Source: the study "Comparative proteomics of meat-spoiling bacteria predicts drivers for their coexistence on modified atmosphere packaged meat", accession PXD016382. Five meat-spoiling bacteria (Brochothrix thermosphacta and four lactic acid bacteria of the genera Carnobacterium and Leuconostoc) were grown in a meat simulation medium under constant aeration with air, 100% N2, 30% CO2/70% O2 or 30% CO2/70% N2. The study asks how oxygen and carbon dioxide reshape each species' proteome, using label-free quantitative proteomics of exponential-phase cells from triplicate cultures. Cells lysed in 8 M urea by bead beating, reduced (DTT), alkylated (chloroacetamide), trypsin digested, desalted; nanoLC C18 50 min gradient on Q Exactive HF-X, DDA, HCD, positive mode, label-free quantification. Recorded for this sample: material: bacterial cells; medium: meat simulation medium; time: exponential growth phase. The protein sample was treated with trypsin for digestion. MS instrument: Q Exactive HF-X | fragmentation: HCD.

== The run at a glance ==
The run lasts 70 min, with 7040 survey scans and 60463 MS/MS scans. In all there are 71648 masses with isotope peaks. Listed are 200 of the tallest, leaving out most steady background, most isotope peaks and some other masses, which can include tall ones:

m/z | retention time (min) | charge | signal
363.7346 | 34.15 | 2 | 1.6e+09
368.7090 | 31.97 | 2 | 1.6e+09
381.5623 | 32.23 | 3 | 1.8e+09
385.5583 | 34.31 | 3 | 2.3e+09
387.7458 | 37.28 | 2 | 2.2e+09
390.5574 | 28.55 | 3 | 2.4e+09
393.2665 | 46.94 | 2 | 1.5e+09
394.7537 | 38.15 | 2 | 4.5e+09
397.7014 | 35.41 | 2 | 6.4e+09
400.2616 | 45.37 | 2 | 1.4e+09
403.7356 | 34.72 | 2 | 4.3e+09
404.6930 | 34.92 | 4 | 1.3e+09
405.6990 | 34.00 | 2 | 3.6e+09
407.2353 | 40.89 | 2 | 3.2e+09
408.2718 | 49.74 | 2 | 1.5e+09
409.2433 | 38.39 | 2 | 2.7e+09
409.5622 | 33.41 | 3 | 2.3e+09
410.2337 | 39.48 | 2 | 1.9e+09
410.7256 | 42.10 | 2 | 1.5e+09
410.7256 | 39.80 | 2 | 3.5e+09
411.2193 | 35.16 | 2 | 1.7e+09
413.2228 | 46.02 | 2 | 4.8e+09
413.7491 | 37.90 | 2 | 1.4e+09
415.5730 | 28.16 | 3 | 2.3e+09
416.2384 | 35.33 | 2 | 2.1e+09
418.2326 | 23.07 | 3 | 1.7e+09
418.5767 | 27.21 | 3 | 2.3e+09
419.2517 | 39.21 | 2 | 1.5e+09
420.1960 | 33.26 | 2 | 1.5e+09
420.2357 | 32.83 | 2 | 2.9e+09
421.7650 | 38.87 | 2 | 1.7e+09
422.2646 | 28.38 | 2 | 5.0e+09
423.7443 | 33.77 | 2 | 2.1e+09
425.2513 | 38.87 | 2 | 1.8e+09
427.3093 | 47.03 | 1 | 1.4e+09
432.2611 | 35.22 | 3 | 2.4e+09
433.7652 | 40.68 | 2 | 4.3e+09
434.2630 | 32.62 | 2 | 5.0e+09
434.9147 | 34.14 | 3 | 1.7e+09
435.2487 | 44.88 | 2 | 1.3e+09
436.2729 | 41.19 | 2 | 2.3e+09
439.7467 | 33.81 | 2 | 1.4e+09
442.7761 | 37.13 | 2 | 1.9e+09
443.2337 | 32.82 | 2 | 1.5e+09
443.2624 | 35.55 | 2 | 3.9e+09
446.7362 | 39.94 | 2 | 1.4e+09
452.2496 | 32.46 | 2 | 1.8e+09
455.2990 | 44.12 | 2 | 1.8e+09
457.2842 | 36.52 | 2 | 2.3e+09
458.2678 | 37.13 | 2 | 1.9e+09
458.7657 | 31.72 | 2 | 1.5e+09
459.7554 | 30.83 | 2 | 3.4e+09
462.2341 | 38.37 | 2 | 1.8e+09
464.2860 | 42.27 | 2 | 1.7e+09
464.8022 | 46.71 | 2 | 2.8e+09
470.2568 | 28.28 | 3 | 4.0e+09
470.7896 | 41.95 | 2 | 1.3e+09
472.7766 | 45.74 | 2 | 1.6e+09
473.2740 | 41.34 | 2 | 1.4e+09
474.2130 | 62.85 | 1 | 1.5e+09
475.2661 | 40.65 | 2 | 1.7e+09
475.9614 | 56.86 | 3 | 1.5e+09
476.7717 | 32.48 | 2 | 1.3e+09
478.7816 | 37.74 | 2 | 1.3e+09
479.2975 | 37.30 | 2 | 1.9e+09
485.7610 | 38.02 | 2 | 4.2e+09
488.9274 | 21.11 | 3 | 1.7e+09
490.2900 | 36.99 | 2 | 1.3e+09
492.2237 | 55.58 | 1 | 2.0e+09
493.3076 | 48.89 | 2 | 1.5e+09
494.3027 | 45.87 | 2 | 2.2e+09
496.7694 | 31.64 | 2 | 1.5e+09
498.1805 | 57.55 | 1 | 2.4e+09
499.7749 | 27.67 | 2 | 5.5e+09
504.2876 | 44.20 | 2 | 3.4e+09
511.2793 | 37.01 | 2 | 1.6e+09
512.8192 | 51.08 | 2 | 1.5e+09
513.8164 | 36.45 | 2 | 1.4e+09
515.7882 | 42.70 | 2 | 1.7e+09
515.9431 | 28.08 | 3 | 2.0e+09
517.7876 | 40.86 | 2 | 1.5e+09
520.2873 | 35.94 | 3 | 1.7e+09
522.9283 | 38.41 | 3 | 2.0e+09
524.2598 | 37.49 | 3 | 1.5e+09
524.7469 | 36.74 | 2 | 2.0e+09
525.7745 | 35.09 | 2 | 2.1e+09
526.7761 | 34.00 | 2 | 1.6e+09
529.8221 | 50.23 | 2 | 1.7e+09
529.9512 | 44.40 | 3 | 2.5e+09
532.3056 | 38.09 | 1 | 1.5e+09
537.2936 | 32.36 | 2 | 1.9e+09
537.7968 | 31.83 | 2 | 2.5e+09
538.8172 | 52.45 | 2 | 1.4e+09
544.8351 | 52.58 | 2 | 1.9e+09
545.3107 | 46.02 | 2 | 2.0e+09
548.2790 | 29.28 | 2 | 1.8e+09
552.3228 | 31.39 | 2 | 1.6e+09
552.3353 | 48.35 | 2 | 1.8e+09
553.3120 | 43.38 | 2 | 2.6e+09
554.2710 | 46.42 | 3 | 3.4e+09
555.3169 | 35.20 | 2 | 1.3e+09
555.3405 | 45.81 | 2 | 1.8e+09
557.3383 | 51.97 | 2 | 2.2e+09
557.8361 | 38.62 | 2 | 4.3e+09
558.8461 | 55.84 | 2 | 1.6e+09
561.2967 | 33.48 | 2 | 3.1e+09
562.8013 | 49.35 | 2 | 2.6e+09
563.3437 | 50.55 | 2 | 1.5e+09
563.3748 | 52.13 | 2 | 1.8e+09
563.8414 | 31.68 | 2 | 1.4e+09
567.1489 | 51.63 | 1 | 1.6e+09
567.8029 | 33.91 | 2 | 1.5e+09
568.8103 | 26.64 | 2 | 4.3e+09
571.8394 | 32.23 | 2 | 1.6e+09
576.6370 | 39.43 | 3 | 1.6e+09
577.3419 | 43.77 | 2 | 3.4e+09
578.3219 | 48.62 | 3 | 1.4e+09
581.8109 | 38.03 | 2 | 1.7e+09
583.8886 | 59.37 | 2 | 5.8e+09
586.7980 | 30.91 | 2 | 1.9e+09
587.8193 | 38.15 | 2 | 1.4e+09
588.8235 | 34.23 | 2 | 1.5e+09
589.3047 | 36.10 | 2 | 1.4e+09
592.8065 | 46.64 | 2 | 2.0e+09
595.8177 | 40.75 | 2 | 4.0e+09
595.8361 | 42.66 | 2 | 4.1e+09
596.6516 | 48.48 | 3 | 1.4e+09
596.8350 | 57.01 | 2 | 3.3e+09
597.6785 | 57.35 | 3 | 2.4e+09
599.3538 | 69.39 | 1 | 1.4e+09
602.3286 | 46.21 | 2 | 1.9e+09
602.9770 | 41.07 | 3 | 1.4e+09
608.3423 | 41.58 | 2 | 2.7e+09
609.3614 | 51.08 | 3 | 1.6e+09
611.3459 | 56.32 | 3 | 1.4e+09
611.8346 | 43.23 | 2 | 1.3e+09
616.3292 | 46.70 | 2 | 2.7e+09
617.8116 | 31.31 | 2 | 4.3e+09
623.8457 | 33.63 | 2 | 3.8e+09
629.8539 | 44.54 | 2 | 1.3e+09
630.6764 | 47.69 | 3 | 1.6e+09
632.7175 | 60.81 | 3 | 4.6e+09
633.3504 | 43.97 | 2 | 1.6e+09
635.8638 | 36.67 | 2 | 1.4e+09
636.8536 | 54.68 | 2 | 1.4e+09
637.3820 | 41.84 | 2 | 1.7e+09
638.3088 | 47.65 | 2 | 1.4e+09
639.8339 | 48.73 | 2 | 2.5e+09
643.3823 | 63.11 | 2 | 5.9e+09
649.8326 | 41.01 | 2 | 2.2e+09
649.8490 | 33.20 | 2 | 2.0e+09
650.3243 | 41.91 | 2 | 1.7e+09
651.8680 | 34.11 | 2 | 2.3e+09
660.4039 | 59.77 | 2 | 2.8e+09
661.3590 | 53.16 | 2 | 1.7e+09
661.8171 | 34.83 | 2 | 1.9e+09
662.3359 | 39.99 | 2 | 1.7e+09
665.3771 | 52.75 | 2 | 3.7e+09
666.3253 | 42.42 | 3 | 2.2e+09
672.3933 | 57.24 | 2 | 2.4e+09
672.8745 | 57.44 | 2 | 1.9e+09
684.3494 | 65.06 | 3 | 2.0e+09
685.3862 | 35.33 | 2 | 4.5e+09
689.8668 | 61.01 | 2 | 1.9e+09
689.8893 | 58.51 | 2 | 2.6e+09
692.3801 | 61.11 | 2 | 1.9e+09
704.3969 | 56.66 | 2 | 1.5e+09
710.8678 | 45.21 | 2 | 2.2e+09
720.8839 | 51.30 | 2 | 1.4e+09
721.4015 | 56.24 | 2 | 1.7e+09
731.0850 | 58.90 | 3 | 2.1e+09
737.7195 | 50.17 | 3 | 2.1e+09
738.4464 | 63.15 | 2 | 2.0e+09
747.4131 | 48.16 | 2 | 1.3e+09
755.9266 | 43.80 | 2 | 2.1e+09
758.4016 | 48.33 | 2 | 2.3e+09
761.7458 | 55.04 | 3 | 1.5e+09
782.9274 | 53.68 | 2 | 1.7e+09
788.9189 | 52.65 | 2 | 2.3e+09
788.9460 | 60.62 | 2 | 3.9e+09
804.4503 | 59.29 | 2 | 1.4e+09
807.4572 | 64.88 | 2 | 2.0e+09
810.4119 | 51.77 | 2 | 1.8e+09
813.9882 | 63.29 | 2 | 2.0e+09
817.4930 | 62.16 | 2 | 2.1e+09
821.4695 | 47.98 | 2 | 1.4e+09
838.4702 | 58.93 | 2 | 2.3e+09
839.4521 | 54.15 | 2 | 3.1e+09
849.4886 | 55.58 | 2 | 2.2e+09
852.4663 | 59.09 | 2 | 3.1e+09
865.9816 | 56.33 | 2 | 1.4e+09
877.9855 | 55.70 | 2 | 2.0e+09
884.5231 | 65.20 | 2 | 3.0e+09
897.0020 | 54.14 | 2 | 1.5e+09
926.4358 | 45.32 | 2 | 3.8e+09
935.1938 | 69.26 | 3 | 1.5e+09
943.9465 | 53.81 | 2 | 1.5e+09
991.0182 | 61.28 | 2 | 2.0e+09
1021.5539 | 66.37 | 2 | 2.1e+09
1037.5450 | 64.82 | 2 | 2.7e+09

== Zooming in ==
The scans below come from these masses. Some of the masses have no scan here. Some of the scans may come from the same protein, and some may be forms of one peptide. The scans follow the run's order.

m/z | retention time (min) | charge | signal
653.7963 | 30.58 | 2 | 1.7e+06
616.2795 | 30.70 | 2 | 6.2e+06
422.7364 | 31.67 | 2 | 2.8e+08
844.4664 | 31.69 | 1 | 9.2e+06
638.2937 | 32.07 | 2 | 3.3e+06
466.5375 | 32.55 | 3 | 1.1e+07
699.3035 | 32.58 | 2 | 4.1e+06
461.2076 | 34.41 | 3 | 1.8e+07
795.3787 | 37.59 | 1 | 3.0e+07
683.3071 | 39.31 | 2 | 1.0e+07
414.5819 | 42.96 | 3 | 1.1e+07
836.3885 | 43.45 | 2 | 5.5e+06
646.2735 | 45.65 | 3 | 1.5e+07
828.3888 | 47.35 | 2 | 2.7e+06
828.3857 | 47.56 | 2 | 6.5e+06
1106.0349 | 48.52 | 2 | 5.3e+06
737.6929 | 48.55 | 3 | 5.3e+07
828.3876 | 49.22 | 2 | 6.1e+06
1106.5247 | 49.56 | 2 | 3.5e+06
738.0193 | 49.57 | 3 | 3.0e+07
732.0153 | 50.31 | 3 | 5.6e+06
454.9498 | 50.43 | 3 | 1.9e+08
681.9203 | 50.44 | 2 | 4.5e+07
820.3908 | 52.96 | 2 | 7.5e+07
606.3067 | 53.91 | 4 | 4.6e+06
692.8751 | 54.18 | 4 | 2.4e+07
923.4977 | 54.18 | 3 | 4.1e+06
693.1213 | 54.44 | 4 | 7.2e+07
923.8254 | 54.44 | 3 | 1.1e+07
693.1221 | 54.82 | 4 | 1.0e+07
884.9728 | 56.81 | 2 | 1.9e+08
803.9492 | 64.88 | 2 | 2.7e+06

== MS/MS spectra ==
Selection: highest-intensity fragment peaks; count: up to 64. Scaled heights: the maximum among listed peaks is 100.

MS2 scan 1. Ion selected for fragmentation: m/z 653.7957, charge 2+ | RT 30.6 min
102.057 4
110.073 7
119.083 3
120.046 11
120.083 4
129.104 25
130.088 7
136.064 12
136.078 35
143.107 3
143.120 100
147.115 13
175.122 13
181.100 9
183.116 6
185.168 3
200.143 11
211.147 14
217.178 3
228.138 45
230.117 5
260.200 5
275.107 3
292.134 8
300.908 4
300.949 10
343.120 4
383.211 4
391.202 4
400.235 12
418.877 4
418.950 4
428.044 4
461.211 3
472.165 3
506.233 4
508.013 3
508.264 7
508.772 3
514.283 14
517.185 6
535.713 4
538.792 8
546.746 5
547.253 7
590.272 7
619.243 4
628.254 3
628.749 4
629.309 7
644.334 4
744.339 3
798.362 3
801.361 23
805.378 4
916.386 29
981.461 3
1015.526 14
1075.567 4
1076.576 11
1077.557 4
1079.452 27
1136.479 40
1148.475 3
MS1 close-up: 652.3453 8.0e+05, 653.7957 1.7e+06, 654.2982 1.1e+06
What it could be:
#1 (cam)-LGYDGDDNPQR: fairly high, 85%
Annotated peaks:
136.078 → Y immonium
143.120 → a(1)
175.122 → y(1)
200.143 → a(2)
228.138 → b(2)
383.211 → y(3)-NH3
391.202 → b(3)
400.235 → y(3)
506.233 → b(4)
514.283 → y(4)
629.309 → y(5)
744.339 → y(6)
801.361 → y(7)
916.386 → y(8)
1079.452 → y(9)
1136.479 → y(10)

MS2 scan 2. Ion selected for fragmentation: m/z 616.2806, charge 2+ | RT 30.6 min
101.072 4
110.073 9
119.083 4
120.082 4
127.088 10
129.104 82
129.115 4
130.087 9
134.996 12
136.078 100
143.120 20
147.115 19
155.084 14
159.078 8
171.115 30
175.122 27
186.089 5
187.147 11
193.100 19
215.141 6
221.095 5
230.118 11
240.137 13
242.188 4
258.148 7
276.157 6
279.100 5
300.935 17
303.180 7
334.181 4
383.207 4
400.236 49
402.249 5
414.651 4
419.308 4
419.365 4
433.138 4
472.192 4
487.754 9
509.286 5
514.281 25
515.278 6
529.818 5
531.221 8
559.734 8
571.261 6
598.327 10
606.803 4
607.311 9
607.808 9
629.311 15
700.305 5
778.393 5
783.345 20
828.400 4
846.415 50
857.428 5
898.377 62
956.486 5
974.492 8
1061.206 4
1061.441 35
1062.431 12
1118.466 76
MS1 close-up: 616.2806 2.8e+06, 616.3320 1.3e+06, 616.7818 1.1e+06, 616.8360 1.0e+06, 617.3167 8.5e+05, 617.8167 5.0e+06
Against scan 1, the neutral mass is about 75.03 Da lighter. The peaks in common include that scan's y(1), y(3), y(4) and y(5). Shifted by that mass: that scan's y(10) to 1061.441 (y(9) here).
What it could be:
#1 LGYDGD(-h2o)DNPQR: fairly high, 85%
Annotated peaks:
101.072 → Q immonium
129.115 → R immonium
136.078 → Y immonium
143.120 → a(2)
171.115 → b(2)
175.122 → y(1)
193.100 → int. GY-CO
221.095 → int. GY
279.100 → int. YD
303.180 → y(2)
334.181 → b(3)
383.207 → y(3)-NH3
400.236 → y(3)
433.138 → int. YDGD(-h2o)
514.281 → y(4)
531.221 → y(9)++
559.734 → y(10)++
629.311 → y(5)
783.345 → y(7)
898.377 → y(8)
1061.441 → y(9)
1118.466 → y(10)

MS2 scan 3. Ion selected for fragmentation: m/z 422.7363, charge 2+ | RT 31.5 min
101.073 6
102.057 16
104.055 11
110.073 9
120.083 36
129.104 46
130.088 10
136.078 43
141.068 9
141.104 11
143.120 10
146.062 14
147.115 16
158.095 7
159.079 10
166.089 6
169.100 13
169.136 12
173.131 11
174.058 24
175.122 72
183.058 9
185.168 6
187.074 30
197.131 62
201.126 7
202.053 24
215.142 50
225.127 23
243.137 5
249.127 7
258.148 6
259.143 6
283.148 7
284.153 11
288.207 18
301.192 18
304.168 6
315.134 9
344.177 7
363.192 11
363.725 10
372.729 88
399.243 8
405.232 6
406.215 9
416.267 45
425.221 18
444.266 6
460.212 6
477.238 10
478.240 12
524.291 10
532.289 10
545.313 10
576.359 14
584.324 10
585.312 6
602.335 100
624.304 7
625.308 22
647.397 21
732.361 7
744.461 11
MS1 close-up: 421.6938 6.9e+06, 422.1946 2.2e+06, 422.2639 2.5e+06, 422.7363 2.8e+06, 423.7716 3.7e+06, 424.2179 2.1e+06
What it could be:
#1 ELGEQIR: high, 99%
Annotated peaks:
101.073 → Q immonium
102.057 → a(1)
158.095 → y(1)-NH3
175.122 → y(1)
215.142 → a(2)
225.127 → b(2)-H2O
243.137 → b(2)
288.207 → y(2)
315.134 → int. GEQ
399.243 → y(3)-NH3
416.267 → y(3)
545.313 → y(4)
584.324 → y(5)-H2O
585.312 → y(5)-NH3
602.335 → y(5)

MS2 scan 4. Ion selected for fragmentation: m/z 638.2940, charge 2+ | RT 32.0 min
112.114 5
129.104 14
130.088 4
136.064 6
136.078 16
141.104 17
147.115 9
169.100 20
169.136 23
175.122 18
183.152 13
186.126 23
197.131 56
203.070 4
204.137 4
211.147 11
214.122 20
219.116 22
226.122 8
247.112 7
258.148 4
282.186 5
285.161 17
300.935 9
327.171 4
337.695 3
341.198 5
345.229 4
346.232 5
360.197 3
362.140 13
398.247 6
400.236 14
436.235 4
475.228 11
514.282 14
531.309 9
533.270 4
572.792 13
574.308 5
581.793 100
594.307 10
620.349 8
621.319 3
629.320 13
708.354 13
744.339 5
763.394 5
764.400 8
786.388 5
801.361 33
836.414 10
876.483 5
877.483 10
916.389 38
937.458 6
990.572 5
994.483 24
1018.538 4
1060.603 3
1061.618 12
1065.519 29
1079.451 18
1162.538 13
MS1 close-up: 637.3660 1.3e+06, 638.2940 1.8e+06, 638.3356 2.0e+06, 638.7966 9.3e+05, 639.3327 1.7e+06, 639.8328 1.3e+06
Relative to scan 1, the neutral mass is about 31.00 Da lighter. Recurring here: scan 1's y(1), y(3), y(4), y(6), y(7), y(8) and y(9). Moved by the same mass: that scan's b(2) to 197.131, b(3) to 360.197, b(4) to 475.228.
What it could be:
#1 (+26)-LGYDGDDNPQR: fairly high, 85%
Annotated peaks:
112.114 → a(1)
136.078 → Y immonium
169.136 → a(2)
175.122 → y(1)
197.131 → b(2)
360.197 → b(3)
400.236 → y(3)
475.228 → b(4)
514.282 → y(4)
744.339 → y(6)
801.361 → y(7)
916.389 → y(8)
1079.451 → y(9)

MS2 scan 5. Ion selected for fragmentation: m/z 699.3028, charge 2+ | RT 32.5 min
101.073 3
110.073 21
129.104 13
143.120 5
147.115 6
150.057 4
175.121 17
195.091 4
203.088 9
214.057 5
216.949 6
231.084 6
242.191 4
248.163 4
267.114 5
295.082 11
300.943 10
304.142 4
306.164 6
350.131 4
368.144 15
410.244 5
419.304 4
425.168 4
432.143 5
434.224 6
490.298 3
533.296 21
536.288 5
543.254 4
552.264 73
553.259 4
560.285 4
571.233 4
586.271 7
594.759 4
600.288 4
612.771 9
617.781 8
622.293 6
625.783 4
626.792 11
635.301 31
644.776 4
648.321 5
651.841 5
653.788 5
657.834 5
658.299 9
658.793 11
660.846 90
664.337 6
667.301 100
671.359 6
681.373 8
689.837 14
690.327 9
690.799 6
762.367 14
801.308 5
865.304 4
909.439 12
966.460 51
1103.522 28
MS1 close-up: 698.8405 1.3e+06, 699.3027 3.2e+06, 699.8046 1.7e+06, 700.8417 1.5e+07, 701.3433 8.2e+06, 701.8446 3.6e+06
What it could be:
#1 M(ox)M(ox)HGFNDVQMR: high, 99%
Annotated peaks:
101.073 → Q immonium
110.073 → H immonium
175.121 → y(1)
231.084 → b(2)-CH4SO
295.082 → b(2)
306.164 → y(2)
368.144 → b(3)-CH4SO
425.168 → b(4)-CH4SO
432.143 → b(3)
434.224 → y(3)
533.296 → y(4)
543.254 → y(9)-H2O++
552.264 → y(9)++
625.783 → y(10)++
648.321 → y(5)
667.301 → precursor-CH4SO++
762.367 → y(6)
801.308 → b(7)-CH4SO
865.304 → b(7)
909.439 → y(7)
966.460 → y(8)
1103.522 → y(9)

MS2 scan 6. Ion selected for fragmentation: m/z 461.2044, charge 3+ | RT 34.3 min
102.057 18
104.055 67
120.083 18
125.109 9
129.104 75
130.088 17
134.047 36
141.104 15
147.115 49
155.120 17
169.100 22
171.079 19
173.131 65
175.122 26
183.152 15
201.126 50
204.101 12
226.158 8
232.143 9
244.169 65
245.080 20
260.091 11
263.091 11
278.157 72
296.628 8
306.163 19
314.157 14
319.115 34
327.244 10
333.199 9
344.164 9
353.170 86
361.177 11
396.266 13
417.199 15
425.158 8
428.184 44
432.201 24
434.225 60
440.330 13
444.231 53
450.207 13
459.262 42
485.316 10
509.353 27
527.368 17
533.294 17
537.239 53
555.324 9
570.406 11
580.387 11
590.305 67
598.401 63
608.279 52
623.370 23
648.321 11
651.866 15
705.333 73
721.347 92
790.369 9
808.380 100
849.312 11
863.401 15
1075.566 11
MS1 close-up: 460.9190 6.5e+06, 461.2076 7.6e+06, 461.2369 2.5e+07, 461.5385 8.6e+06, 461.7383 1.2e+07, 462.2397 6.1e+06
Compared with scan 5, the neutral mass is about 16.00 Da lighter. The peaks in common include scan 5's y(1), y(2), y(3), y(4) and y(5). Moved by the same mass: scan 5's b(7) to 849.312.
What it could be:
#1 MM(ox)HGFNDVQMR: low, 60%
#2 M(ox)MHGFNDVQMR: very low, 30%
Localization is not certain.
Annotated peaks, assuming the first:
104.055 → M immonium
120.083 → F immonium
175.122 → y(1)
306.163 → y(2)
417.199 → y(3)-NH3
425.158 → b(7)++
434.225 → y(3)
533.294 → y(4)
648.321 → y(5)
849.312 → b(7)

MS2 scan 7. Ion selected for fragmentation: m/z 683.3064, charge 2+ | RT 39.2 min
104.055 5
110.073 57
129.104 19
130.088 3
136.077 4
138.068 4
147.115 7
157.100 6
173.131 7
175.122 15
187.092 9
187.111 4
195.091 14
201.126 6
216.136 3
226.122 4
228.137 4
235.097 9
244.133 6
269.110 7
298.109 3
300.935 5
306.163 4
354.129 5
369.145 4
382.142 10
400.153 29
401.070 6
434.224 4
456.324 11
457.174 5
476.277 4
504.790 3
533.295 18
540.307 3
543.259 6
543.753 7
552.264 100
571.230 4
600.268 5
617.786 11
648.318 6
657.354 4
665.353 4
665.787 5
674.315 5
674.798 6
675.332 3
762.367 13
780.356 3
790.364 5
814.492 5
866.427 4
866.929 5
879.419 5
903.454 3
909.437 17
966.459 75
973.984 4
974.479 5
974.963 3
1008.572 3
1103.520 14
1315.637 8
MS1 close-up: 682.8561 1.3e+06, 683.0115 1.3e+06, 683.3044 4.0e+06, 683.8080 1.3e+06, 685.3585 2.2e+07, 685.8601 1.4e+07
Relative to scan 5, this peptide measures about 31.99 Da lighter. Recurring here: that scan's y(3), y(4), y(5), y(6), y(7), y(8), y(9) and y(9)++. Shifted by that mass: that scan's b(3) to 400.153.
What it could be:
#1 MMHGFNDVQMR: high, 99%
Annotated peaks:
104.055 → M immonium
110.073 → H immonium
175.122 → y(1)
195.091 → int. HG
228.137 → int. VQ
235.097 → a(2)
269.110 → int. MH
306.163 → y(2)
382.142 → b(3)-H2O
400.153 → b(3)
434.224 → y(3)
457.174 → b(4)
533.295 → y(4)
543.259 → y(9)-H2O++
543.753 → y(9)-NH3++
552.264 → y(9)++
617.786 → y(10)++
648.318 → y(5)
674.798 → precursor-NH3++
762.367 → y(6)
909.437 → y(7)
966.459 → y(8)
1103.520 → y(9)

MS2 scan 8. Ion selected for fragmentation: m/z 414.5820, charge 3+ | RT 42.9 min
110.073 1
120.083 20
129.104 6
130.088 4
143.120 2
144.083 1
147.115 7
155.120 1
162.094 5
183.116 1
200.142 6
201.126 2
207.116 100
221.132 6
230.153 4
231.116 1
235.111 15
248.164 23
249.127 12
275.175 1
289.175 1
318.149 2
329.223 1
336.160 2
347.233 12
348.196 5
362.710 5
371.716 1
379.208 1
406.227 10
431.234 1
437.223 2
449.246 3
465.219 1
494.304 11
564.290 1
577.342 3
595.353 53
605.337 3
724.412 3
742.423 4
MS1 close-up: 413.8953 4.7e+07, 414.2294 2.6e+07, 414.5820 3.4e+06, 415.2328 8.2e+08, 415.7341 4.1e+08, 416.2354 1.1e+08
What it could be: unassigned

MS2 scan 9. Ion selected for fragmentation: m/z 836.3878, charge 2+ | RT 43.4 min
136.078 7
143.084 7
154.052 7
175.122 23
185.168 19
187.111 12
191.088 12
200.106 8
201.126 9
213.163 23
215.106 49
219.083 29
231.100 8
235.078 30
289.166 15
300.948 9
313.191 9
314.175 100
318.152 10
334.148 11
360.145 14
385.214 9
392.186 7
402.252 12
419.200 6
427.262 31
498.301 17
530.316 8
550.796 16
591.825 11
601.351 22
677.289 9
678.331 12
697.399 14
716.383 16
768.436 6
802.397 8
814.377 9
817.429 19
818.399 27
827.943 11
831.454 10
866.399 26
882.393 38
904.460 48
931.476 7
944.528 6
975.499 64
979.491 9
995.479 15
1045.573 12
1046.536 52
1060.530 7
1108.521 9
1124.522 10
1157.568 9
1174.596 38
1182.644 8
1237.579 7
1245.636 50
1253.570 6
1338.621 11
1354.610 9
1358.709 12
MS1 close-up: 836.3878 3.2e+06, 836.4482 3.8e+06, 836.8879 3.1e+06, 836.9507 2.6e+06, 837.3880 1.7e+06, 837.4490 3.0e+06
What it could be:
#1 SMVTEEIGM(ox)NEM(ox)IR: high, 99%
Annotated peaks:
175.122 → y(1)
191.088 → a(2)
219.083 → b(2)
318.152 → b(3)
419.200 → b(4)
677.289 → b(6)
678.331 → y(5)
882.393 → y(7)
931.476 → y(8)-CH4SO
995.479 → y(8)
1124.522 → y(9)
1253.570 → y(10)
1354.610 → y(11)
Apparently also in the isolation window: DVVIAQAASTDAQINR, charge 2, m/z 836.45; its peaks: b(2) 215.106, y(2) 289.166, b(3) 314.175, y(3) 402.252, b(4) 427.262, b(5) 498.301, y(5) 601.351, b(7) 697.399, b(8) 768.436, y(7) 817.429, y(8) 904.460, y(9) 975.499, y(10) 1046.536, y(11) 1174.596, y(12) 1245.636

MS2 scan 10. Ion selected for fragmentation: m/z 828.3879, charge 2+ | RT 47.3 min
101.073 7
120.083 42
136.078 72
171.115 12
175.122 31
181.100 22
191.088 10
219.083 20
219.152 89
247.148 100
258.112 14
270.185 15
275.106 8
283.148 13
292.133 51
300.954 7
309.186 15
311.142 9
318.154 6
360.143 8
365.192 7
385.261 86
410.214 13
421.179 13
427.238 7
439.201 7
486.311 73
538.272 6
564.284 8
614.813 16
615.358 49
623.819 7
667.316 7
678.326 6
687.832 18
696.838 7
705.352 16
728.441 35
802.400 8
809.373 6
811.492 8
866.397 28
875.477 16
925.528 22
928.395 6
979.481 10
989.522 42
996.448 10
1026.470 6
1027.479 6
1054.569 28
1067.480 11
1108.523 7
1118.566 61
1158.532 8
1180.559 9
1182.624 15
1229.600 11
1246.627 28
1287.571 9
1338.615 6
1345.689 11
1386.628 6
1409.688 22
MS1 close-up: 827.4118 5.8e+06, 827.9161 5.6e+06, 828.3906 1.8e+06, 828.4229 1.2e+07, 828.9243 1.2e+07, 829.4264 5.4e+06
Against scan 9, the neutral mass is about 16.00 Da lighter. The peaks in common include scan 9's b(2), b(3), y(1) and y(5). Moved by the same mass: scan 9's y(7) to 866.397, y(8) to 979.481, y(9) to 1108.523, y(11) to 1338.615.
What it could be:
#1 SMVTEEIGMNEM(ox)IR: fairly high, 90%
Annotated peaks:
175.122 → y(1)
191.088 → a(2)
219.083 → b(2)
318.154 → b(3)
564.284 → y(4)
678.326 → y(5)
802.400 → y(7)-CH4SO
809.373 → y(6)
866.397 → y(7)
979.481 → y(8)
1108.523 → y(9)
1338.615 → y(11)
Apparently also in the isolation window: VFYQENM(ox)IETPLR, charge 2, m/z 828.42; its peaks: b(2) 247.148, y(3) 385.261, b(3) 410.214, y(4) 486.311, b(4) 538.272, b(5) 667.316, y(6) 728.441, y(7) 875.477, b(7) 928.395, y(8) 989.522, y(9) 1118.566, y(10) 1246.627, y(11) 1409.688

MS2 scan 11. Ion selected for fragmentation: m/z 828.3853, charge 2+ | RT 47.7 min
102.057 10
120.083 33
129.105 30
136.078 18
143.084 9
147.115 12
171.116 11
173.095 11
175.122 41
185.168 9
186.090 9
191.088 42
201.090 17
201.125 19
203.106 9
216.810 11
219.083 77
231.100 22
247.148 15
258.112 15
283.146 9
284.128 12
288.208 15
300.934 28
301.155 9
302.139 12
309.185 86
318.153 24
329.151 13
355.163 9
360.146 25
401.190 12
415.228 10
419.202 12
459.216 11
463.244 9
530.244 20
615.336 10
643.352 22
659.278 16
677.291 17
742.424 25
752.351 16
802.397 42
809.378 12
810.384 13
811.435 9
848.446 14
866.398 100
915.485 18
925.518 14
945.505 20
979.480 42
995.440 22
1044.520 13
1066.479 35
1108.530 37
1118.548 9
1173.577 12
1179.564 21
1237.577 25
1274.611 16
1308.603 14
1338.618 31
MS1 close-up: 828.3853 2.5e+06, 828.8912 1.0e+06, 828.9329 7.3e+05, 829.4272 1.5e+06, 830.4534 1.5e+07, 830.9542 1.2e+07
Same precursor as scan 10 and at about the same time. A modification may sit on another residue here, which would move the fragments between the two sites. Recurring here: that scan's b(2), b(3), y(1), y(6), y(7), y(8), y(9) and y(11).
What it could be:
#1 SMVTEEIGM(ox)NEMIR: low, 55%
#2 SMVTEEIGMNEM(ox)IR: low, 40%
Localization is not certain.
Annotated peaks, assuming the first:
102.057 → E immonium
175.122 → y(1)
191.088 → a(2)
219.083 → b(2)
288.208 → y(2)
318.153 → b(3)
360.146 → int. TEE
401.190 → b(4)-H2O
419.202 → b(4)
459.216 → int. VTEE
659.278 → b(6)-H2O
677.291 → b(6)
802.397 → y(7)-CH4SO
809.378 → y(6)
866.398 → y(7)
915.485 → y(8)-CH4SO
979.480 → y(8)
1108.530 → y(9)
1173.577 → y(10)-CH4SO
1237.577 → y(10)
1338.618 → y(11)

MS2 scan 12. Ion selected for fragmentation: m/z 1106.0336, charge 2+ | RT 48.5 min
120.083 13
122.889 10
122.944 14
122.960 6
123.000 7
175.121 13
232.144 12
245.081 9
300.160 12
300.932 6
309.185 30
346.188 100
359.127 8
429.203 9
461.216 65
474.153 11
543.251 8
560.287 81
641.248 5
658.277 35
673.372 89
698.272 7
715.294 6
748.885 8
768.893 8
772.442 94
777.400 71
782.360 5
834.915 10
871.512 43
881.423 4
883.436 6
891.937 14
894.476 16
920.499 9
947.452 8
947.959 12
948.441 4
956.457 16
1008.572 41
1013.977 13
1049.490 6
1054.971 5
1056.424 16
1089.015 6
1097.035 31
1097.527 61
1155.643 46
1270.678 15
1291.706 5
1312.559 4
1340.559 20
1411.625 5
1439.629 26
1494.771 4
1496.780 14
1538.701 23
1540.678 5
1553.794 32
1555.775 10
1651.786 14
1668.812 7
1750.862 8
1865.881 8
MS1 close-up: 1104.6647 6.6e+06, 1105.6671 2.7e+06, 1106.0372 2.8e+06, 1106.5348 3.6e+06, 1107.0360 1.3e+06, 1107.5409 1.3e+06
What it could be:
#1 LADENDGPEDFHVVIVDNGR: high, 99%
Annotated peaks:
120.083 → F immonium
175.121 → y(1)
232.144 → y(2)
245.081 → int. DE
300.160 → b(3)
346.188 → y(3)
359.127 → int. DEN
429.203 → b(4)
461.216 → y(4)
474.153 → int. DEND
543.251 → b(5)
560.287 → y(5)
641.248 → b(6)-NH3
658.277 → b(6)
673.372 → y(6)
698.272 → b(7)-NH3
715.294 → b(7)
748.885 → y(13)++
768.893 → y(14)-NH3++
772.442 → y(7)
777.400 → y(14)++
834.915 → y(15)++
871.512 → y(8)
891.937 → y(16)++
947.452 → y(17)-H2O++
947.959 → y(17)-H2O++ M+1
956.457 → y(17)++
1008.572 → y(9)
1013.977 → y(18)++
1049.490 → y(19)++
1056.424 → b(10)
1097.035 → precursor-H2O++
1097.527 → precursor-NH3++
1155.643 → y(10)
1270.678 → y(11)
1312.559 → a(12)
1340.559 → b(12)
1411.625 → a(13)
1439.629 → b(13)
1496.780 → y(13)
1538.701 → b(14)
1553.794 → y(14)
1651.786 → b(15)
1668.812 → y(15)
1750.862 → b(16)
1865.881 → b(17)

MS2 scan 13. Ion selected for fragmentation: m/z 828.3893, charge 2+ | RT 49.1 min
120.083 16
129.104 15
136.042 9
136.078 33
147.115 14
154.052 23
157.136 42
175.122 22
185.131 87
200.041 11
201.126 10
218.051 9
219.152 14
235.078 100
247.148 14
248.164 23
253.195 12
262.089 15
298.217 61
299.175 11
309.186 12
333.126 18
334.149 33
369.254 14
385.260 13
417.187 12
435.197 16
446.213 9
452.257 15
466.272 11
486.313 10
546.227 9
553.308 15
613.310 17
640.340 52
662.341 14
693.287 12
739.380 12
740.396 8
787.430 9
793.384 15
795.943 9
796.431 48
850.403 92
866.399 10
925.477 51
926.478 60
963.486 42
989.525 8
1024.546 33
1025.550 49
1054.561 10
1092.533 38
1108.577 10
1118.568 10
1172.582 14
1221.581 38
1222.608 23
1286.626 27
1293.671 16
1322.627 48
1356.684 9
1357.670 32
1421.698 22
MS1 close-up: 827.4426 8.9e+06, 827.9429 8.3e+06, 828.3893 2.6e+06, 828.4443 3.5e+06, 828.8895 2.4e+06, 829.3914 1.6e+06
What it could be:
#1 SM(ox)VTEEIGMNEMIR: high, 99%
Annotated peaks:
175.122 → y(1)
235.078 → b(2)
334.149 → b(3)
417.187 → b(4)-H2O
435.197 → b(4)
546.227 → b(5)-H2O
662.341 → y(5)
693.287 → b(6)
793.384 → y(6)
850.403 → y(7)
963.486 → y(8)
1092.533 → y(9)
1221.581 → y(10)
1322.627 → y(11)
1421.698 → y(12)
Apparently also in the isolation window: ALIANM(ox)VEGVSTGFTK, charge 2, m/z 827.44; its peaks: y(1) 147.115, b(2) 185.131, y(2) 248.164, b(3) 298.217, b(4) 369.254, y(4) 452.257, y(5) 553.308, y(6) 640.340, y(8) 796.431, y(9) 925.477, y(10) 1024.546

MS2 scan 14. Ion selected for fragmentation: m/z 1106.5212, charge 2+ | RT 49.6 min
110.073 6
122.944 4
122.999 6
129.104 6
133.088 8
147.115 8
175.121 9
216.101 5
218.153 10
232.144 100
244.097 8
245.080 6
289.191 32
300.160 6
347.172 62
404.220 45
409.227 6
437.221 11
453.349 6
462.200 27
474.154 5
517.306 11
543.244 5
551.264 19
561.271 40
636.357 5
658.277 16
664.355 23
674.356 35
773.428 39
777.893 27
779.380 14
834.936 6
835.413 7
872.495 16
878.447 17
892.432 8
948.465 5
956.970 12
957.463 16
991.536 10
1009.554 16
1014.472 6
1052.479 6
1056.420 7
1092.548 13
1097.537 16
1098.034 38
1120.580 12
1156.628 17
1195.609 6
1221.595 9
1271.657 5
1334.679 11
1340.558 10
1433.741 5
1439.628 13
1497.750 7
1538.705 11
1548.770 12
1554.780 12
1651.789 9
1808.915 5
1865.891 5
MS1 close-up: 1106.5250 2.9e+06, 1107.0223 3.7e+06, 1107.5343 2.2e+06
Against scan 12, the neutral mass is about 0.98 Da heavier. Recurring here: scan 12's b(10), b(12), b(13), b(14), b(15), b(17), y(1) and y(2). Shifted by that mass: scan 12's y(3) to 347.172, y(4) to 462.200, y(5) to 561.271, y(6) to 674.356, y(7) to 773.428.
What it could be:
#1 LADENDGPEDFHVVIVDN(deam)GR: high, 99%
Annotated peaks:
110.073 → H immonium
175.121 → y(1)
216.101 → int. EN-CO
232.144 → y(2)
244.097 → int. EN
245.080 → int. DE
300.160 → b(3)
347.172 → y(3)
462.200 → y(4)
474.154 → int. DEND
543.244 → b(5)
561.271 → y(5)
658.277 → b(6)
674.356 → y(6)
773.428 → y(7)
777.893 → y(14)++
835.413 → y(15)++
872.495 → y(8)
892.432 → y(16)++
991.536 → y(9)-H2O
1009.554 → y(9)
1014.472 → y(18)++
1056.420 → b(10)
1156.628 → y(10)
1271.657 → y(11)
1340.558 → b(12)
1439.628 → b(13)
1497.750 → y(13)
1538.705 → b(14)
1554.780 → y(14)
1651.789 → b(15)
1865.891 → b(17)

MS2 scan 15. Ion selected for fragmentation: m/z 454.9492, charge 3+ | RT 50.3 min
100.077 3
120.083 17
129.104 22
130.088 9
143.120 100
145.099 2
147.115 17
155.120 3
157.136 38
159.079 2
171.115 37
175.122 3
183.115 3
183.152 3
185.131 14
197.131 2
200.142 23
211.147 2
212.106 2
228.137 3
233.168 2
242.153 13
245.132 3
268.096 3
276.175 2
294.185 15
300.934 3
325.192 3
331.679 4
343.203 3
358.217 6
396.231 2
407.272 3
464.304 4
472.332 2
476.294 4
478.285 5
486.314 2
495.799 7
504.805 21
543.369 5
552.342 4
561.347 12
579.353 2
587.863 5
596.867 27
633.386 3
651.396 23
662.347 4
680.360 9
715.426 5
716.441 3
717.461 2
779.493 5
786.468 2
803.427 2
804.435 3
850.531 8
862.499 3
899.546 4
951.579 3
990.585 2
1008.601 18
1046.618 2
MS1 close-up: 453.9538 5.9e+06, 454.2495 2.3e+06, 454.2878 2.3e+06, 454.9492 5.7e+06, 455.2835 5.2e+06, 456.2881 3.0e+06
What it could be:
#1 AVALGTAKPFLFK: high, 99%
Annotated peaks:
120.083 → F immonium
129.104 → y(1)-H2O
130.088 → y(1)-NH3
143.120 → a(2)
147.115 → y(1)
157.136 → int. AL-CO
159.079 → int. GT
171.115 → b(2)
185.131 → int. AL
200.142 → int. AK
242.153 → b(3)
245.132 → int. PF
276.175 → y(2)-H2O
294.185 → y(2)
343.203 → int. ALGT
358.217 → int. PFL
407.272 → y(3)
476.294 → y(8)++
486.314 → int. KPFL
495.799 → y(9)-H2O++
504.805 → y(9)++
552.342 → y(10)-H2O++
561.347 → y(10)++
587.863 → y(11)-H2O++
596.867 → y(11)++
651.396 → y(5)
779.493 → y(6)
850.531 → y(7)
951.579 → y(8)
990.585 → y(9)-H2O
1008.601 → y(9)

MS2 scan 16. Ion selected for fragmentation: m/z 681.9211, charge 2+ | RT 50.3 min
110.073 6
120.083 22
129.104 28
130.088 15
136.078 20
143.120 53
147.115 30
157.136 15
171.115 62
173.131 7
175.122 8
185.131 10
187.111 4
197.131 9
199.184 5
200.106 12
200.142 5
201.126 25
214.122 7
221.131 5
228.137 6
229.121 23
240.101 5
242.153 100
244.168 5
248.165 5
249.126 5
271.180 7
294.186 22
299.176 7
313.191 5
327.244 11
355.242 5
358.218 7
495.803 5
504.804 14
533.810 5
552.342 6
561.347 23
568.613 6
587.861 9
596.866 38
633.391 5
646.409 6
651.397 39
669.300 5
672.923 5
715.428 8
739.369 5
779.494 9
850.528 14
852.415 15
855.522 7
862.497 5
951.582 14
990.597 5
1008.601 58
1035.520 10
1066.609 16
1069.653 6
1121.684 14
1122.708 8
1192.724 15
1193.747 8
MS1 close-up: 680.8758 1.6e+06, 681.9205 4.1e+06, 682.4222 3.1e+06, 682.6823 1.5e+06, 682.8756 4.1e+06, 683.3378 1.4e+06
Same neutral mass as scan 15, at another charge and at about the same time. Recurring here: scan 15's y(5), y(6), y(7), y(8), y(9), y(9)++, y(10)++ and y(11)++.
What it could be:
#1 AVALGTAKPFLFK: high, 99%
Annotated peaks:
120.083 → F immonium
129.104 → y(1)-H2O
130.088 → y(1)-NH3
143.120 → a(2)
147.115 → y(1)
157.136 → int. AL-CO
171.115 → b(2)
185.131 → int. AL
200.142 → int. AK
242.153 → b(3)
294.186 → y(2)
327.244 → a(4)
355.242 → b(4)
358.218 → int. PFL
495.803 → y(9)-H2O++
504.804 → y(9)++
552.342 → y(10)-H2O++
561.347 → y(10)++
587.861 → y(11)-H2O++
596.866 → y(11)++
651.397 → y(5)
779.494 → y(6)
850.528 → y(7)
951.582 → y(8)
990.597 → y(9)-H2O
1008.601 → y(9)
1069.653 → b(11)
1121.684 → y(10)
1192.724 → y(11)

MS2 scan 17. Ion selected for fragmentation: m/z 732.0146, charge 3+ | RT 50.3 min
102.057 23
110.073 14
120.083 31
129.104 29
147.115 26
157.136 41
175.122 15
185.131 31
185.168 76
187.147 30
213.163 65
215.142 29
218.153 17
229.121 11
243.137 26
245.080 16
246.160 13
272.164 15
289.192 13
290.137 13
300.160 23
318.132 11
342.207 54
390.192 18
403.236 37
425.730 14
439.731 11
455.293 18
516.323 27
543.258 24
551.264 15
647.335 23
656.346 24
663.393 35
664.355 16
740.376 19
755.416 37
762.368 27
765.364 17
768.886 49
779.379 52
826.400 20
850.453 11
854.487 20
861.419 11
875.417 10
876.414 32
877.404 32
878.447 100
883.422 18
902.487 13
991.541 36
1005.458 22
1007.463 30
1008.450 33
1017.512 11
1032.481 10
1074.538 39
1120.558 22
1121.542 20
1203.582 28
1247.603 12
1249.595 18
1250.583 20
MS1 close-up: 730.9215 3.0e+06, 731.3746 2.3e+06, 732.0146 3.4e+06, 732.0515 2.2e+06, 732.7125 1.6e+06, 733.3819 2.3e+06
Relative to scan 12, the neutral mass is about 17.03 Da lighter. The peaks in common include that scan's b(3) and y(1). Moved by the same mass: that scan's y(5) to 543.258, y(6) to 656.346, y(7) to 755.416, y(8) to 854.487, y(9) to 991.541.
What it could be:
#1 LADENDGPEDFHVVIVDN(-nh3)GR: medium, 70%
Annotated peaks:
102.057 → E immonium
110.073 → H immonium
120.083 → F immonium
157.136 → a(2)
175.122 → y(1)
185.131 → b(2)
272.164 → a(3)
300.160 → b(3)
543.258 → y(5)
656.346 → y(6)
740.376 → y(13)++
755.416 → y(7)
768.886 → y(14)++
826.400 → b(15)++
854.487 → y(8)
883.422 → y(16)++
991.541 → y(9)
1005.458 → y(18)++

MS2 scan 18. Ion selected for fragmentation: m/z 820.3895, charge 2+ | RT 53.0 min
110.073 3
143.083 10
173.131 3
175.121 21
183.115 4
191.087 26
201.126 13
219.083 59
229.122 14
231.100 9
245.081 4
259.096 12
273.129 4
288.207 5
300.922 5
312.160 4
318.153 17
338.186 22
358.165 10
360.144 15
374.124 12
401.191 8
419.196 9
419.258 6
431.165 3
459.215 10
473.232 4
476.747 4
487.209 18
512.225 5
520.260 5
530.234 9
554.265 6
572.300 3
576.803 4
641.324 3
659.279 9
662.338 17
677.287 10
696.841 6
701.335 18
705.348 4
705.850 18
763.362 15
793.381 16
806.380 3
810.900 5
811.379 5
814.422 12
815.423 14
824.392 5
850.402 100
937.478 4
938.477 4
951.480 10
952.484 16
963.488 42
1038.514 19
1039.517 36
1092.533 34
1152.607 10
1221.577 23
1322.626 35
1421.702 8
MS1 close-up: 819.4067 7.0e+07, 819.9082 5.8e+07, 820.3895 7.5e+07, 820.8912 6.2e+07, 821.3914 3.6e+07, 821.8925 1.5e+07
Against scan 10, the neutral mass is about 16.00 Da lighter. The peaks in common include that scan's b(2), b(3) and y(1). Moved by the same mass: that scan's y(5) to 662.338, y(6) to 793.381, y(7) to 850.402, y(8) to 963.488, y(9) to 1092.533.
What it could be:
#1 SMVTEEIGMNEMIR: high, 99%
Annotated peaks:
173.131 → int. VT-CO
175.121 → y(1)
183.115 → int. VT-H2O
191.087 → a(2)
201.126 → int. VT
219.083 → b(2)
231.100 → int. TE
259.096 → int. EE
288.207 → y(2)
318.153 → b(3)
360.144 → int. TEE
401.191 → b(4)-H2O
459.215 → int. VTEE
473.232 → int. TEEI
530.234 → b(5)-H2O
659.279 → b(6)-H2O
662.338 → y(5)
677.287 → b(6)
793.381 → y(6)
811.379 → precursor-H2O++
850.402 → y(7)
963.488 → y(8)
1092.533 → y(9)
1221.577 → y(10)
1322.626 → y(11)
1421.702 → y(12)
Apparently also in the isolation window: IDEEISHIFSEYR, charge 2, m/z 819.41; its peaks: b(2) 229.122, y(2) 338.186, b(3) 358.165, b(4) 487.209, y(4) 554.265, y(5) 701.335, y(6) 814.422, b(7) 824.392, b(8) 937.478, y(7) 951.480, y(8) 1038.514

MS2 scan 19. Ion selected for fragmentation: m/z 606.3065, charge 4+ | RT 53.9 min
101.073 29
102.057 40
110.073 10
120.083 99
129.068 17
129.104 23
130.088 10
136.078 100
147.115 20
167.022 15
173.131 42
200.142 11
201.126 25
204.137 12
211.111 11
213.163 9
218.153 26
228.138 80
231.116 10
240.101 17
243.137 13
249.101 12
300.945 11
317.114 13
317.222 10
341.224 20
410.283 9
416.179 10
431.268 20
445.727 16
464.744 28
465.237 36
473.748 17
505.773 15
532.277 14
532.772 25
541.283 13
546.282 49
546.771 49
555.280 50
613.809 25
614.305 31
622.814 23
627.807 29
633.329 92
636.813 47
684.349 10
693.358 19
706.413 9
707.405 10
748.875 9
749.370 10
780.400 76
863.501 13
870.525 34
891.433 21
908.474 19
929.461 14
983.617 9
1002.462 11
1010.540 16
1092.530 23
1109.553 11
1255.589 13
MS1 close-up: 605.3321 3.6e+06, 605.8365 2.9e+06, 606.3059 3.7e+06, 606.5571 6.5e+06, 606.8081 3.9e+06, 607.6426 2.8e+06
What it could be:
#1 QHTITHLDYYLEQFSDNVAK: high, 99%
Annotated peaks:
101.073 → a(1)
102.057 → E immonium
110.073 → H immonium
120.083 → F immonium
129.104 → y(1)-H2O
130.088 → y(1)-NH3
136.078 → Y immonium
147.115 → y(1)
200.142 → y(2)-H2O
201.126 → y(2)-NH3
218.153 → y(2)
243.137 → int. LE
249.101 → b(2)-NH3
317.114 → int. SDN
317.222 → y(3)
431.268 → y(4)
445.727 → y(8)-H2O++
464.744 → b(8)-H2O++
465.237 → b(8)-NH3++
473.748 → b(8)++
546.771 → b(9)-NH3++
555.280 → b(9)++
627.807 → b(10)-H2O++
633.329 → y(6)
636.813 → b(10)++
684.349 → b(11)-H2O++
693.358 → b(11)++
748.875 → b(12)-H2O++
749.370 → b(12)-NH3++
780.400 → y(7)
891.433 → y(8)-NH3
929.461 → b(8)-NH3
1092.530 → b(9)-NH3
1109.553 → b(9)
1255.589 → b(10)-NH3

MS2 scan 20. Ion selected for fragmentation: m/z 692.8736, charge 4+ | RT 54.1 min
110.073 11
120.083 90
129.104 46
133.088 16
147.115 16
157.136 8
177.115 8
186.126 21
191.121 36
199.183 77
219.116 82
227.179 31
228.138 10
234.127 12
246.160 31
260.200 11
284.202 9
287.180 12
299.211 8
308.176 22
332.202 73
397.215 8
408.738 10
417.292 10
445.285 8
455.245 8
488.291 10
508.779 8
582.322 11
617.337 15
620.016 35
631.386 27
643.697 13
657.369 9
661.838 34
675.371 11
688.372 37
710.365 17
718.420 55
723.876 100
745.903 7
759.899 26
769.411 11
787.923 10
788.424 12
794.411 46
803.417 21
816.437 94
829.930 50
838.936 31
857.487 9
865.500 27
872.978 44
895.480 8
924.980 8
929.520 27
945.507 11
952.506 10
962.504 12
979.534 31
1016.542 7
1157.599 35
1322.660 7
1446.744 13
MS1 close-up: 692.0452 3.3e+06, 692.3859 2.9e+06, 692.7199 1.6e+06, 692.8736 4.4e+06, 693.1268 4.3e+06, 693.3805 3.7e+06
What it could be:
#1 VAHFGSGILTSHDPVSAINFSTNGVIK: high, 99%
Annotated peaks:
110.073 → H immonium
120.083 → F immonium
129.104 → y(1)-H2O
147.115 → y(1)
199.183 → int. IL-CO
227.179 → int. IL
228.138 → int. IN
260.200 → y(2)
284.202 → int. GIL
308.176 → b(3)
455.245 → b(4)
617.337 → y(12)-NH3++
631.386 → y(6)
661.838 → b(13)++
688.372 → precursor-H2O++++
710.365 → b(14)++
718.420 → y(7)
759.899 → b(15)++
769.411 → b(8)
794.411 → b(16)-H2O++
803.417 → b(16)++
829.930 → b(17)-H2O++
838.936 → b(17)++
895.480 → b(18)++
952.506 → b(19)++
962.504 → y(9)-NH3
979.534 → y(9)
1322.660 → b(13)

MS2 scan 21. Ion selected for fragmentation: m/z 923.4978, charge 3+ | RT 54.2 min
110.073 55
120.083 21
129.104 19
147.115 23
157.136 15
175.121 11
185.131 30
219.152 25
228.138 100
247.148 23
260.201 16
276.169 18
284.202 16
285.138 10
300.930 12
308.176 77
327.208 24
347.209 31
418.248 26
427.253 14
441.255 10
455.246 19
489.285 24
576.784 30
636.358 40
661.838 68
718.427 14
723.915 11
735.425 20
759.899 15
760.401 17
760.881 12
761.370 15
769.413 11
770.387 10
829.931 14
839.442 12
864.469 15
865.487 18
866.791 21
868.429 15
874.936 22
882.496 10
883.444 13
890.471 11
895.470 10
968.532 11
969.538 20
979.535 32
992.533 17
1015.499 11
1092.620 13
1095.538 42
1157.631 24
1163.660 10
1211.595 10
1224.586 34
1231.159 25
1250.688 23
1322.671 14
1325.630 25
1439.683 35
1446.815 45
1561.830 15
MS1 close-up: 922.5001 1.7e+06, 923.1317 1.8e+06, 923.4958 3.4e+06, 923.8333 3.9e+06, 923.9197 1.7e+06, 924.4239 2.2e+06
Same neutral mass as scan 20, at another charge and at about the same time. Recurring here: that scan's b(8), b(13), b(13)++, b(15)++, b(18)++, y(1), y(2) and y(9).
What it could be:
#1 VAHFGSGILTSHDPVSAINFSTNGVIK: high, 99%
Annotated peaks:
110.073 → H immonium
120.083 → F immonium
129.104 → y(1)-H2O
147.115 → y(1)
260.201 → y(2)
284.202 → int. GIL
308.176 → b(3)
427.253 → a(4)
455.246 → b(4)
661.838 → b(13)++
723.915 → y(14)++
759.899 → b(15)++
760.401 → b(15)++ M+1
769.413 → b(8)
829.931 → b(17)-H2O++
865.487 → y(8)
866.791 → y(25)+++
882.496 → b(9)
890.471 → y(26)+++
895.470 → b(18)++
979.535 → y(9)
1092.620 → y(10)
1157.631 → y(23)++
1163.660 → y(11)
1231.159 → y(24)++
1250.688 → y(12)
1322.671 → b(13)
1446.815 → y(14)

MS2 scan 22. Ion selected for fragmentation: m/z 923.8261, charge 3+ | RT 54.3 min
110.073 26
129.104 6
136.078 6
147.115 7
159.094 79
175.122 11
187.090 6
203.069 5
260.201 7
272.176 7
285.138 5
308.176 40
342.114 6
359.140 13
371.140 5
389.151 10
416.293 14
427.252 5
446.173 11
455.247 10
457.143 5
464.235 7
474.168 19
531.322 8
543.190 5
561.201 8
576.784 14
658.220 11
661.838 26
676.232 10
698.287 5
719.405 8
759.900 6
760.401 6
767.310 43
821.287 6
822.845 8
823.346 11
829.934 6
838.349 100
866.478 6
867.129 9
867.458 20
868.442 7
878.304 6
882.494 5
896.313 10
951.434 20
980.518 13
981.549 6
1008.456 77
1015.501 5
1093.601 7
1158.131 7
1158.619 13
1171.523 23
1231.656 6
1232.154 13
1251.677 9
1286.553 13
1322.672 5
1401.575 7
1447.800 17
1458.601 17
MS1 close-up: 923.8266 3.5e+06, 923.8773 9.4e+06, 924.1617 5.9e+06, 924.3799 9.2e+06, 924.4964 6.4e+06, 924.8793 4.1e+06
Compared with scan 21, this peptide measures about 0.98 Da heavier. Shared peaks include that scan's b(3), b(4), b(9), b(13), b(13)++, b(15)++, y(1) and y(2). Shifted by that mass: that scan's y(8) to 866.478, y(9) to 980.518, y(10) to 1093.601, y(12) to 1251.677, y(14) to 1447.800.
What it could be:
#1 VAHFGSGILTSHDPVSAINFSTN(deam)GVIK: high, 99%
Annotated peaks:
110.073 → H immonium
129.104 → y(1)-H2O
147.115 → y(1)
260.201 → y(2)
308.176 → b(3)
416.293 → y(4)
427.252 → a(4)
455.247 → b(4)
531.322 → y(5)
661.838 → b(13)++
719.405 → y(7)
759.900 → b(15)++
760.401 → b(15)++ M+1
829.934 → b(17)-H2O++
866.478 → y(8)
867.129 → y(25)+++
867.458 → y(25)+++ M+1
882.494 → b(9)
980.518 → y(9)
1093.601 → y(10)
1231.656 → y(24)++
1232.154 → y(24)++ M+1
1251.677 → y(12)
1322.672 → b(13)
1447.800 → y(14)

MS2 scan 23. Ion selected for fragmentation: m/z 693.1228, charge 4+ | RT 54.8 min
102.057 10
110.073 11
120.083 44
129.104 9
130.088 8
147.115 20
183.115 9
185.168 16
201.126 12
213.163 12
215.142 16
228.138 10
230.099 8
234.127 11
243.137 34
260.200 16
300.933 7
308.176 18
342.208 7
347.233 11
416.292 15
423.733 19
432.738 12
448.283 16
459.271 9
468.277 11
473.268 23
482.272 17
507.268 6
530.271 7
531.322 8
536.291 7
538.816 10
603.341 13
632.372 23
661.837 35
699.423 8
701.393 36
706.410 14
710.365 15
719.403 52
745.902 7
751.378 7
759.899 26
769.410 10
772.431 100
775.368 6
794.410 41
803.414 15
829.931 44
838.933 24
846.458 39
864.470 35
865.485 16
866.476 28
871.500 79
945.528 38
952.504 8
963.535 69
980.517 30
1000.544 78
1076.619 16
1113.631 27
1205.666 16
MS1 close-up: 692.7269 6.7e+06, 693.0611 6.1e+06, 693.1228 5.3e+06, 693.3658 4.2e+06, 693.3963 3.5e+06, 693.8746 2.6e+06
The same neutral mass as scan 22, at another charge and at about the same time. Shared peaks include scan 22's b(15)++, y(1), y(2), y(4), y(5), y(7), y(8) and y(9).
What it could be:
#1 VAHFGSGILTSHDPVSAINFSTN(deam)GVIK: high, 98%
Annotated peaks:
110.073 → H immonium
120.083 → F immonium
129.104 → y(1)-H2O
130.088 → y(1)-NH3
147.115 → y(1)
185.168 → int. VI-CO
213.163 → int. VI
215.142 → int. LT
228.138 → int. IN
260.200 → y(2)
308.176 → b(3)
416.292 → y(4)
531.322 → y(5)
632.372 → y(6)
661.837 → b(13)++
701.393 → y(7)-H2O
710.365 → b(14)++
719.403 → y(7)
759.899 → b(15)++
769.410 → b(8)
794.410 → b(16)-H2O++
803.414 → b(16)++
829.931 → b(17)-H2O++
838.933 → b(17)++
866.476 → y(8)
952.504 → b(19)++
980.517 → y(9)

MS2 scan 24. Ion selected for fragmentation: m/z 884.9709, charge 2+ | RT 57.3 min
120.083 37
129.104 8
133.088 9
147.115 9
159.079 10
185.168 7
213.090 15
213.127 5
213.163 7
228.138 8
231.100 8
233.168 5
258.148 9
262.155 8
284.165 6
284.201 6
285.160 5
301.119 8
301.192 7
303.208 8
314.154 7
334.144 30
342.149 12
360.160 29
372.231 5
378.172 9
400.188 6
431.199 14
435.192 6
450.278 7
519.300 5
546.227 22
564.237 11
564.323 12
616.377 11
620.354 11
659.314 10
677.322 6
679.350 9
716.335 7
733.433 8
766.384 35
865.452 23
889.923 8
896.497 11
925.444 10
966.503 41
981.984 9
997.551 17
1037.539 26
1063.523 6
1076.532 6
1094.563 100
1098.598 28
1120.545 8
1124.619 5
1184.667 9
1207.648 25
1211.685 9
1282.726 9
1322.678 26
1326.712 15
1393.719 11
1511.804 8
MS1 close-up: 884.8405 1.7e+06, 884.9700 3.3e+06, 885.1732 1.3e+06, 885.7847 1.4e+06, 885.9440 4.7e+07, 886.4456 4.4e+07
What it could be:
#1 SAVGQDLTTYITFAGPK: high, 99%
Annotated peaks:
120.083 → F immonium
129.104 → y(1)-H2O
147.115 → y(1)
159.079 → b(2)
228.138 → int. AVG
258.148 → b(3)
284.165 → y(3)-NH3
285.160 → int. VGQ
301.119 → int. GQD
301.192 → y(3)
372.231 → y(4)
400.188 → int. VGQD
519.300 → y(5)
620.354 → y(6)
733.433 → y(7)
896.497 → y(8)
997.551 → y(9)
1098.598 → y(10)
1211.685 → y(11)
1326.712 → y(12)
1511.804 → y(14)
Apparently also in the isolation window: ETFADLGATVSDNFGVK, charge 2, m/z 885.94; its peaks: b(2) 231.100, y(3) 303.208, b(3) 378.172, y(4) 450.278, b(5) 564.237, y(5) 564.323, b(6) 677.322, y(6) 679.350, y(7) 766.384, y(8) 865.452, y(9) 966.503, y(10) 1037.539, y(11) 1094.563, y(12) 1207.648, y(13) 1322.678, y(14) 1393.719

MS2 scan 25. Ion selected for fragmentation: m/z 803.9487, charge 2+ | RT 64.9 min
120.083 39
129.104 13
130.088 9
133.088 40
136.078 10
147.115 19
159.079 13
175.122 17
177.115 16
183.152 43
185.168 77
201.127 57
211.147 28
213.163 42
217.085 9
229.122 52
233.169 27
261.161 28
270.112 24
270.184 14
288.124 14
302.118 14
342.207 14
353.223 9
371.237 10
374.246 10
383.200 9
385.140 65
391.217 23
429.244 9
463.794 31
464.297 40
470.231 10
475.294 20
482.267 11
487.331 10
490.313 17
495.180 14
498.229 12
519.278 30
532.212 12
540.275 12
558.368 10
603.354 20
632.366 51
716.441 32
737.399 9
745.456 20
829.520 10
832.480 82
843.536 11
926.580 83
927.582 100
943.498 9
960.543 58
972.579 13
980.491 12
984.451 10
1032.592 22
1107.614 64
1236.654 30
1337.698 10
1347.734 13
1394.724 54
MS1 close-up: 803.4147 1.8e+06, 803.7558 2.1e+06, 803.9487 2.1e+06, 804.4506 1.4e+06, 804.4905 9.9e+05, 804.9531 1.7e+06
What it could be:
#1 VLGTEFQSILQCIR: high, 99%
Annotated peaks:
120.083 → F immonium
175.122 → y(1)
185.168 → a(2)
213.163 → b(2)
270.112 → int. GTE-H2O
270.184 → b(3)
288.124 → int. GTE
353.223 → b(4)-H2O
371.237 → b(4)
391.217 → y(3)
482.267 → b(5)-H2O
519.278 → y(4)
632.366 → y(5)
745.456 → y(6)
832.480 → y(7)
960.543 → y(8)
1107.614 → y(9)
1236.654 → y(10)
1337.698 → y(11)
1394.724 → y(12)

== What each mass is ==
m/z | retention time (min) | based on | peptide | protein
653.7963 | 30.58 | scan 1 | (cam)-LGYDGDDNPQR | lutB
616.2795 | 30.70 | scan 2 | LGYDGD(-h2o)DNPQR | lutB
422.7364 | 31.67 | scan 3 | ELGEQIR | lutB
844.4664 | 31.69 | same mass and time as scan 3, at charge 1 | ELGEQIR | lutB
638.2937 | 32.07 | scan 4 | (+26)-LGYDGDDNPQR | lutB
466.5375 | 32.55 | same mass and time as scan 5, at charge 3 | M(ox)M(ox)HGFNDVQMR | lutB
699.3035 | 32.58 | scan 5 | M(ox)M(ox)HGFNDVQMR | lutB
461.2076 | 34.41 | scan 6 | MM(ox)HGFNDVQMR (site uncertain) | lutB
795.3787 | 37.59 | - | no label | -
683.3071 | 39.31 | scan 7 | MMHGFNDVQMR | lutB
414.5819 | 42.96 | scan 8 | no label | -
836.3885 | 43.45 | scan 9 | SMVTEEIGM(ox)NEM(ox)IR | lutB
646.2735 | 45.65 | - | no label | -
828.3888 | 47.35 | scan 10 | SMVTEEIGMNEM(ox)IR | lutB
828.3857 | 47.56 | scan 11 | SMVTEEIGM(ox)NEMIR (site uncertain) | lutB
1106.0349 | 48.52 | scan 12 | LADENDGPEDFHVVIVDNGR | lutB
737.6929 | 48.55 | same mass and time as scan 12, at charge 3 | LADENDGPEDFHVVIVDNGR | lutB
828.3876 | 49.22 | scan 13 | SM(ox)VTEEIGMNEMIR | lutB
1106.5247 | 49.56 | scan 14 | LADENDGPEDFHVVIVDN(deam)GR | lutB
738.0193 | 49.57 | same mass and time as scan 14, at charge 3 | LADENDGPEDFHVVIVDN(deam)GR | lutB
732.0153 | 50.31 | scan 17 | LADENDGPEDFHVVIVDN(-nh3)GR (uncertain) | lutB, if the peptide is right
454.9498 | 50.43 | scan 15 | AVALGTAKPFLFK | lutB
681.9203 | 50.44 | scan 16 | AVALGTAKPFLFK | lutB
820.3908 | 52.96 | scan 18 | SMVTEEIGMNEMIR | lutB
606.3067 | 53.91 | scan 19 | QHTITHLDYYLEQFSDNVAK | lutB
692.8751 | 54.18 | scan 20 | VAHFGSGILTSHDPVSAINFSTNGVIK | lutB
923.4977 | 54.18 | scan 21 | VAHFGSGILTSHDPVSAINFSTNGVIK | lutB
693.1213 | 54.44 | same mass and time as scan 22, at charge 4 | VAHFGSGILTSHDPVSAINFSTN(deam)GVIK | lutB
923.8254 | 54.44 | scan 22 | VAHFGSGILTSHDPVSAINFSTN(deam)GVIK | lutB
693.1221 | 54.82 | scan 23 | VAHFGSGILTSHDPVSAINFSTN(deam)GVIK | lutB
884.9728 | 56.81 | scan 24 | SAVGQDLTTYITFAGPK | lutB
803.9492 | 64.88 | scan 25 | VLGTEFQSILQCIR | lutB

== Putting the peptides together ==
- Scans 1, 2, 3, 4, 5, 6, 7, 9, 10, 11, 12, 13, 14, 15, 16, 18, 19, 20, 21, 22, 23, 24 and 25: 10 peptides of Component of an iron-sulfur oxidase (lutB, A0A1D2KNF7). These scans cover residues 53-79, 114-127, 175-185, 263-299, 302-315, 396-419 and 424-450 of its 494 residues. Scan 17 may belong here too.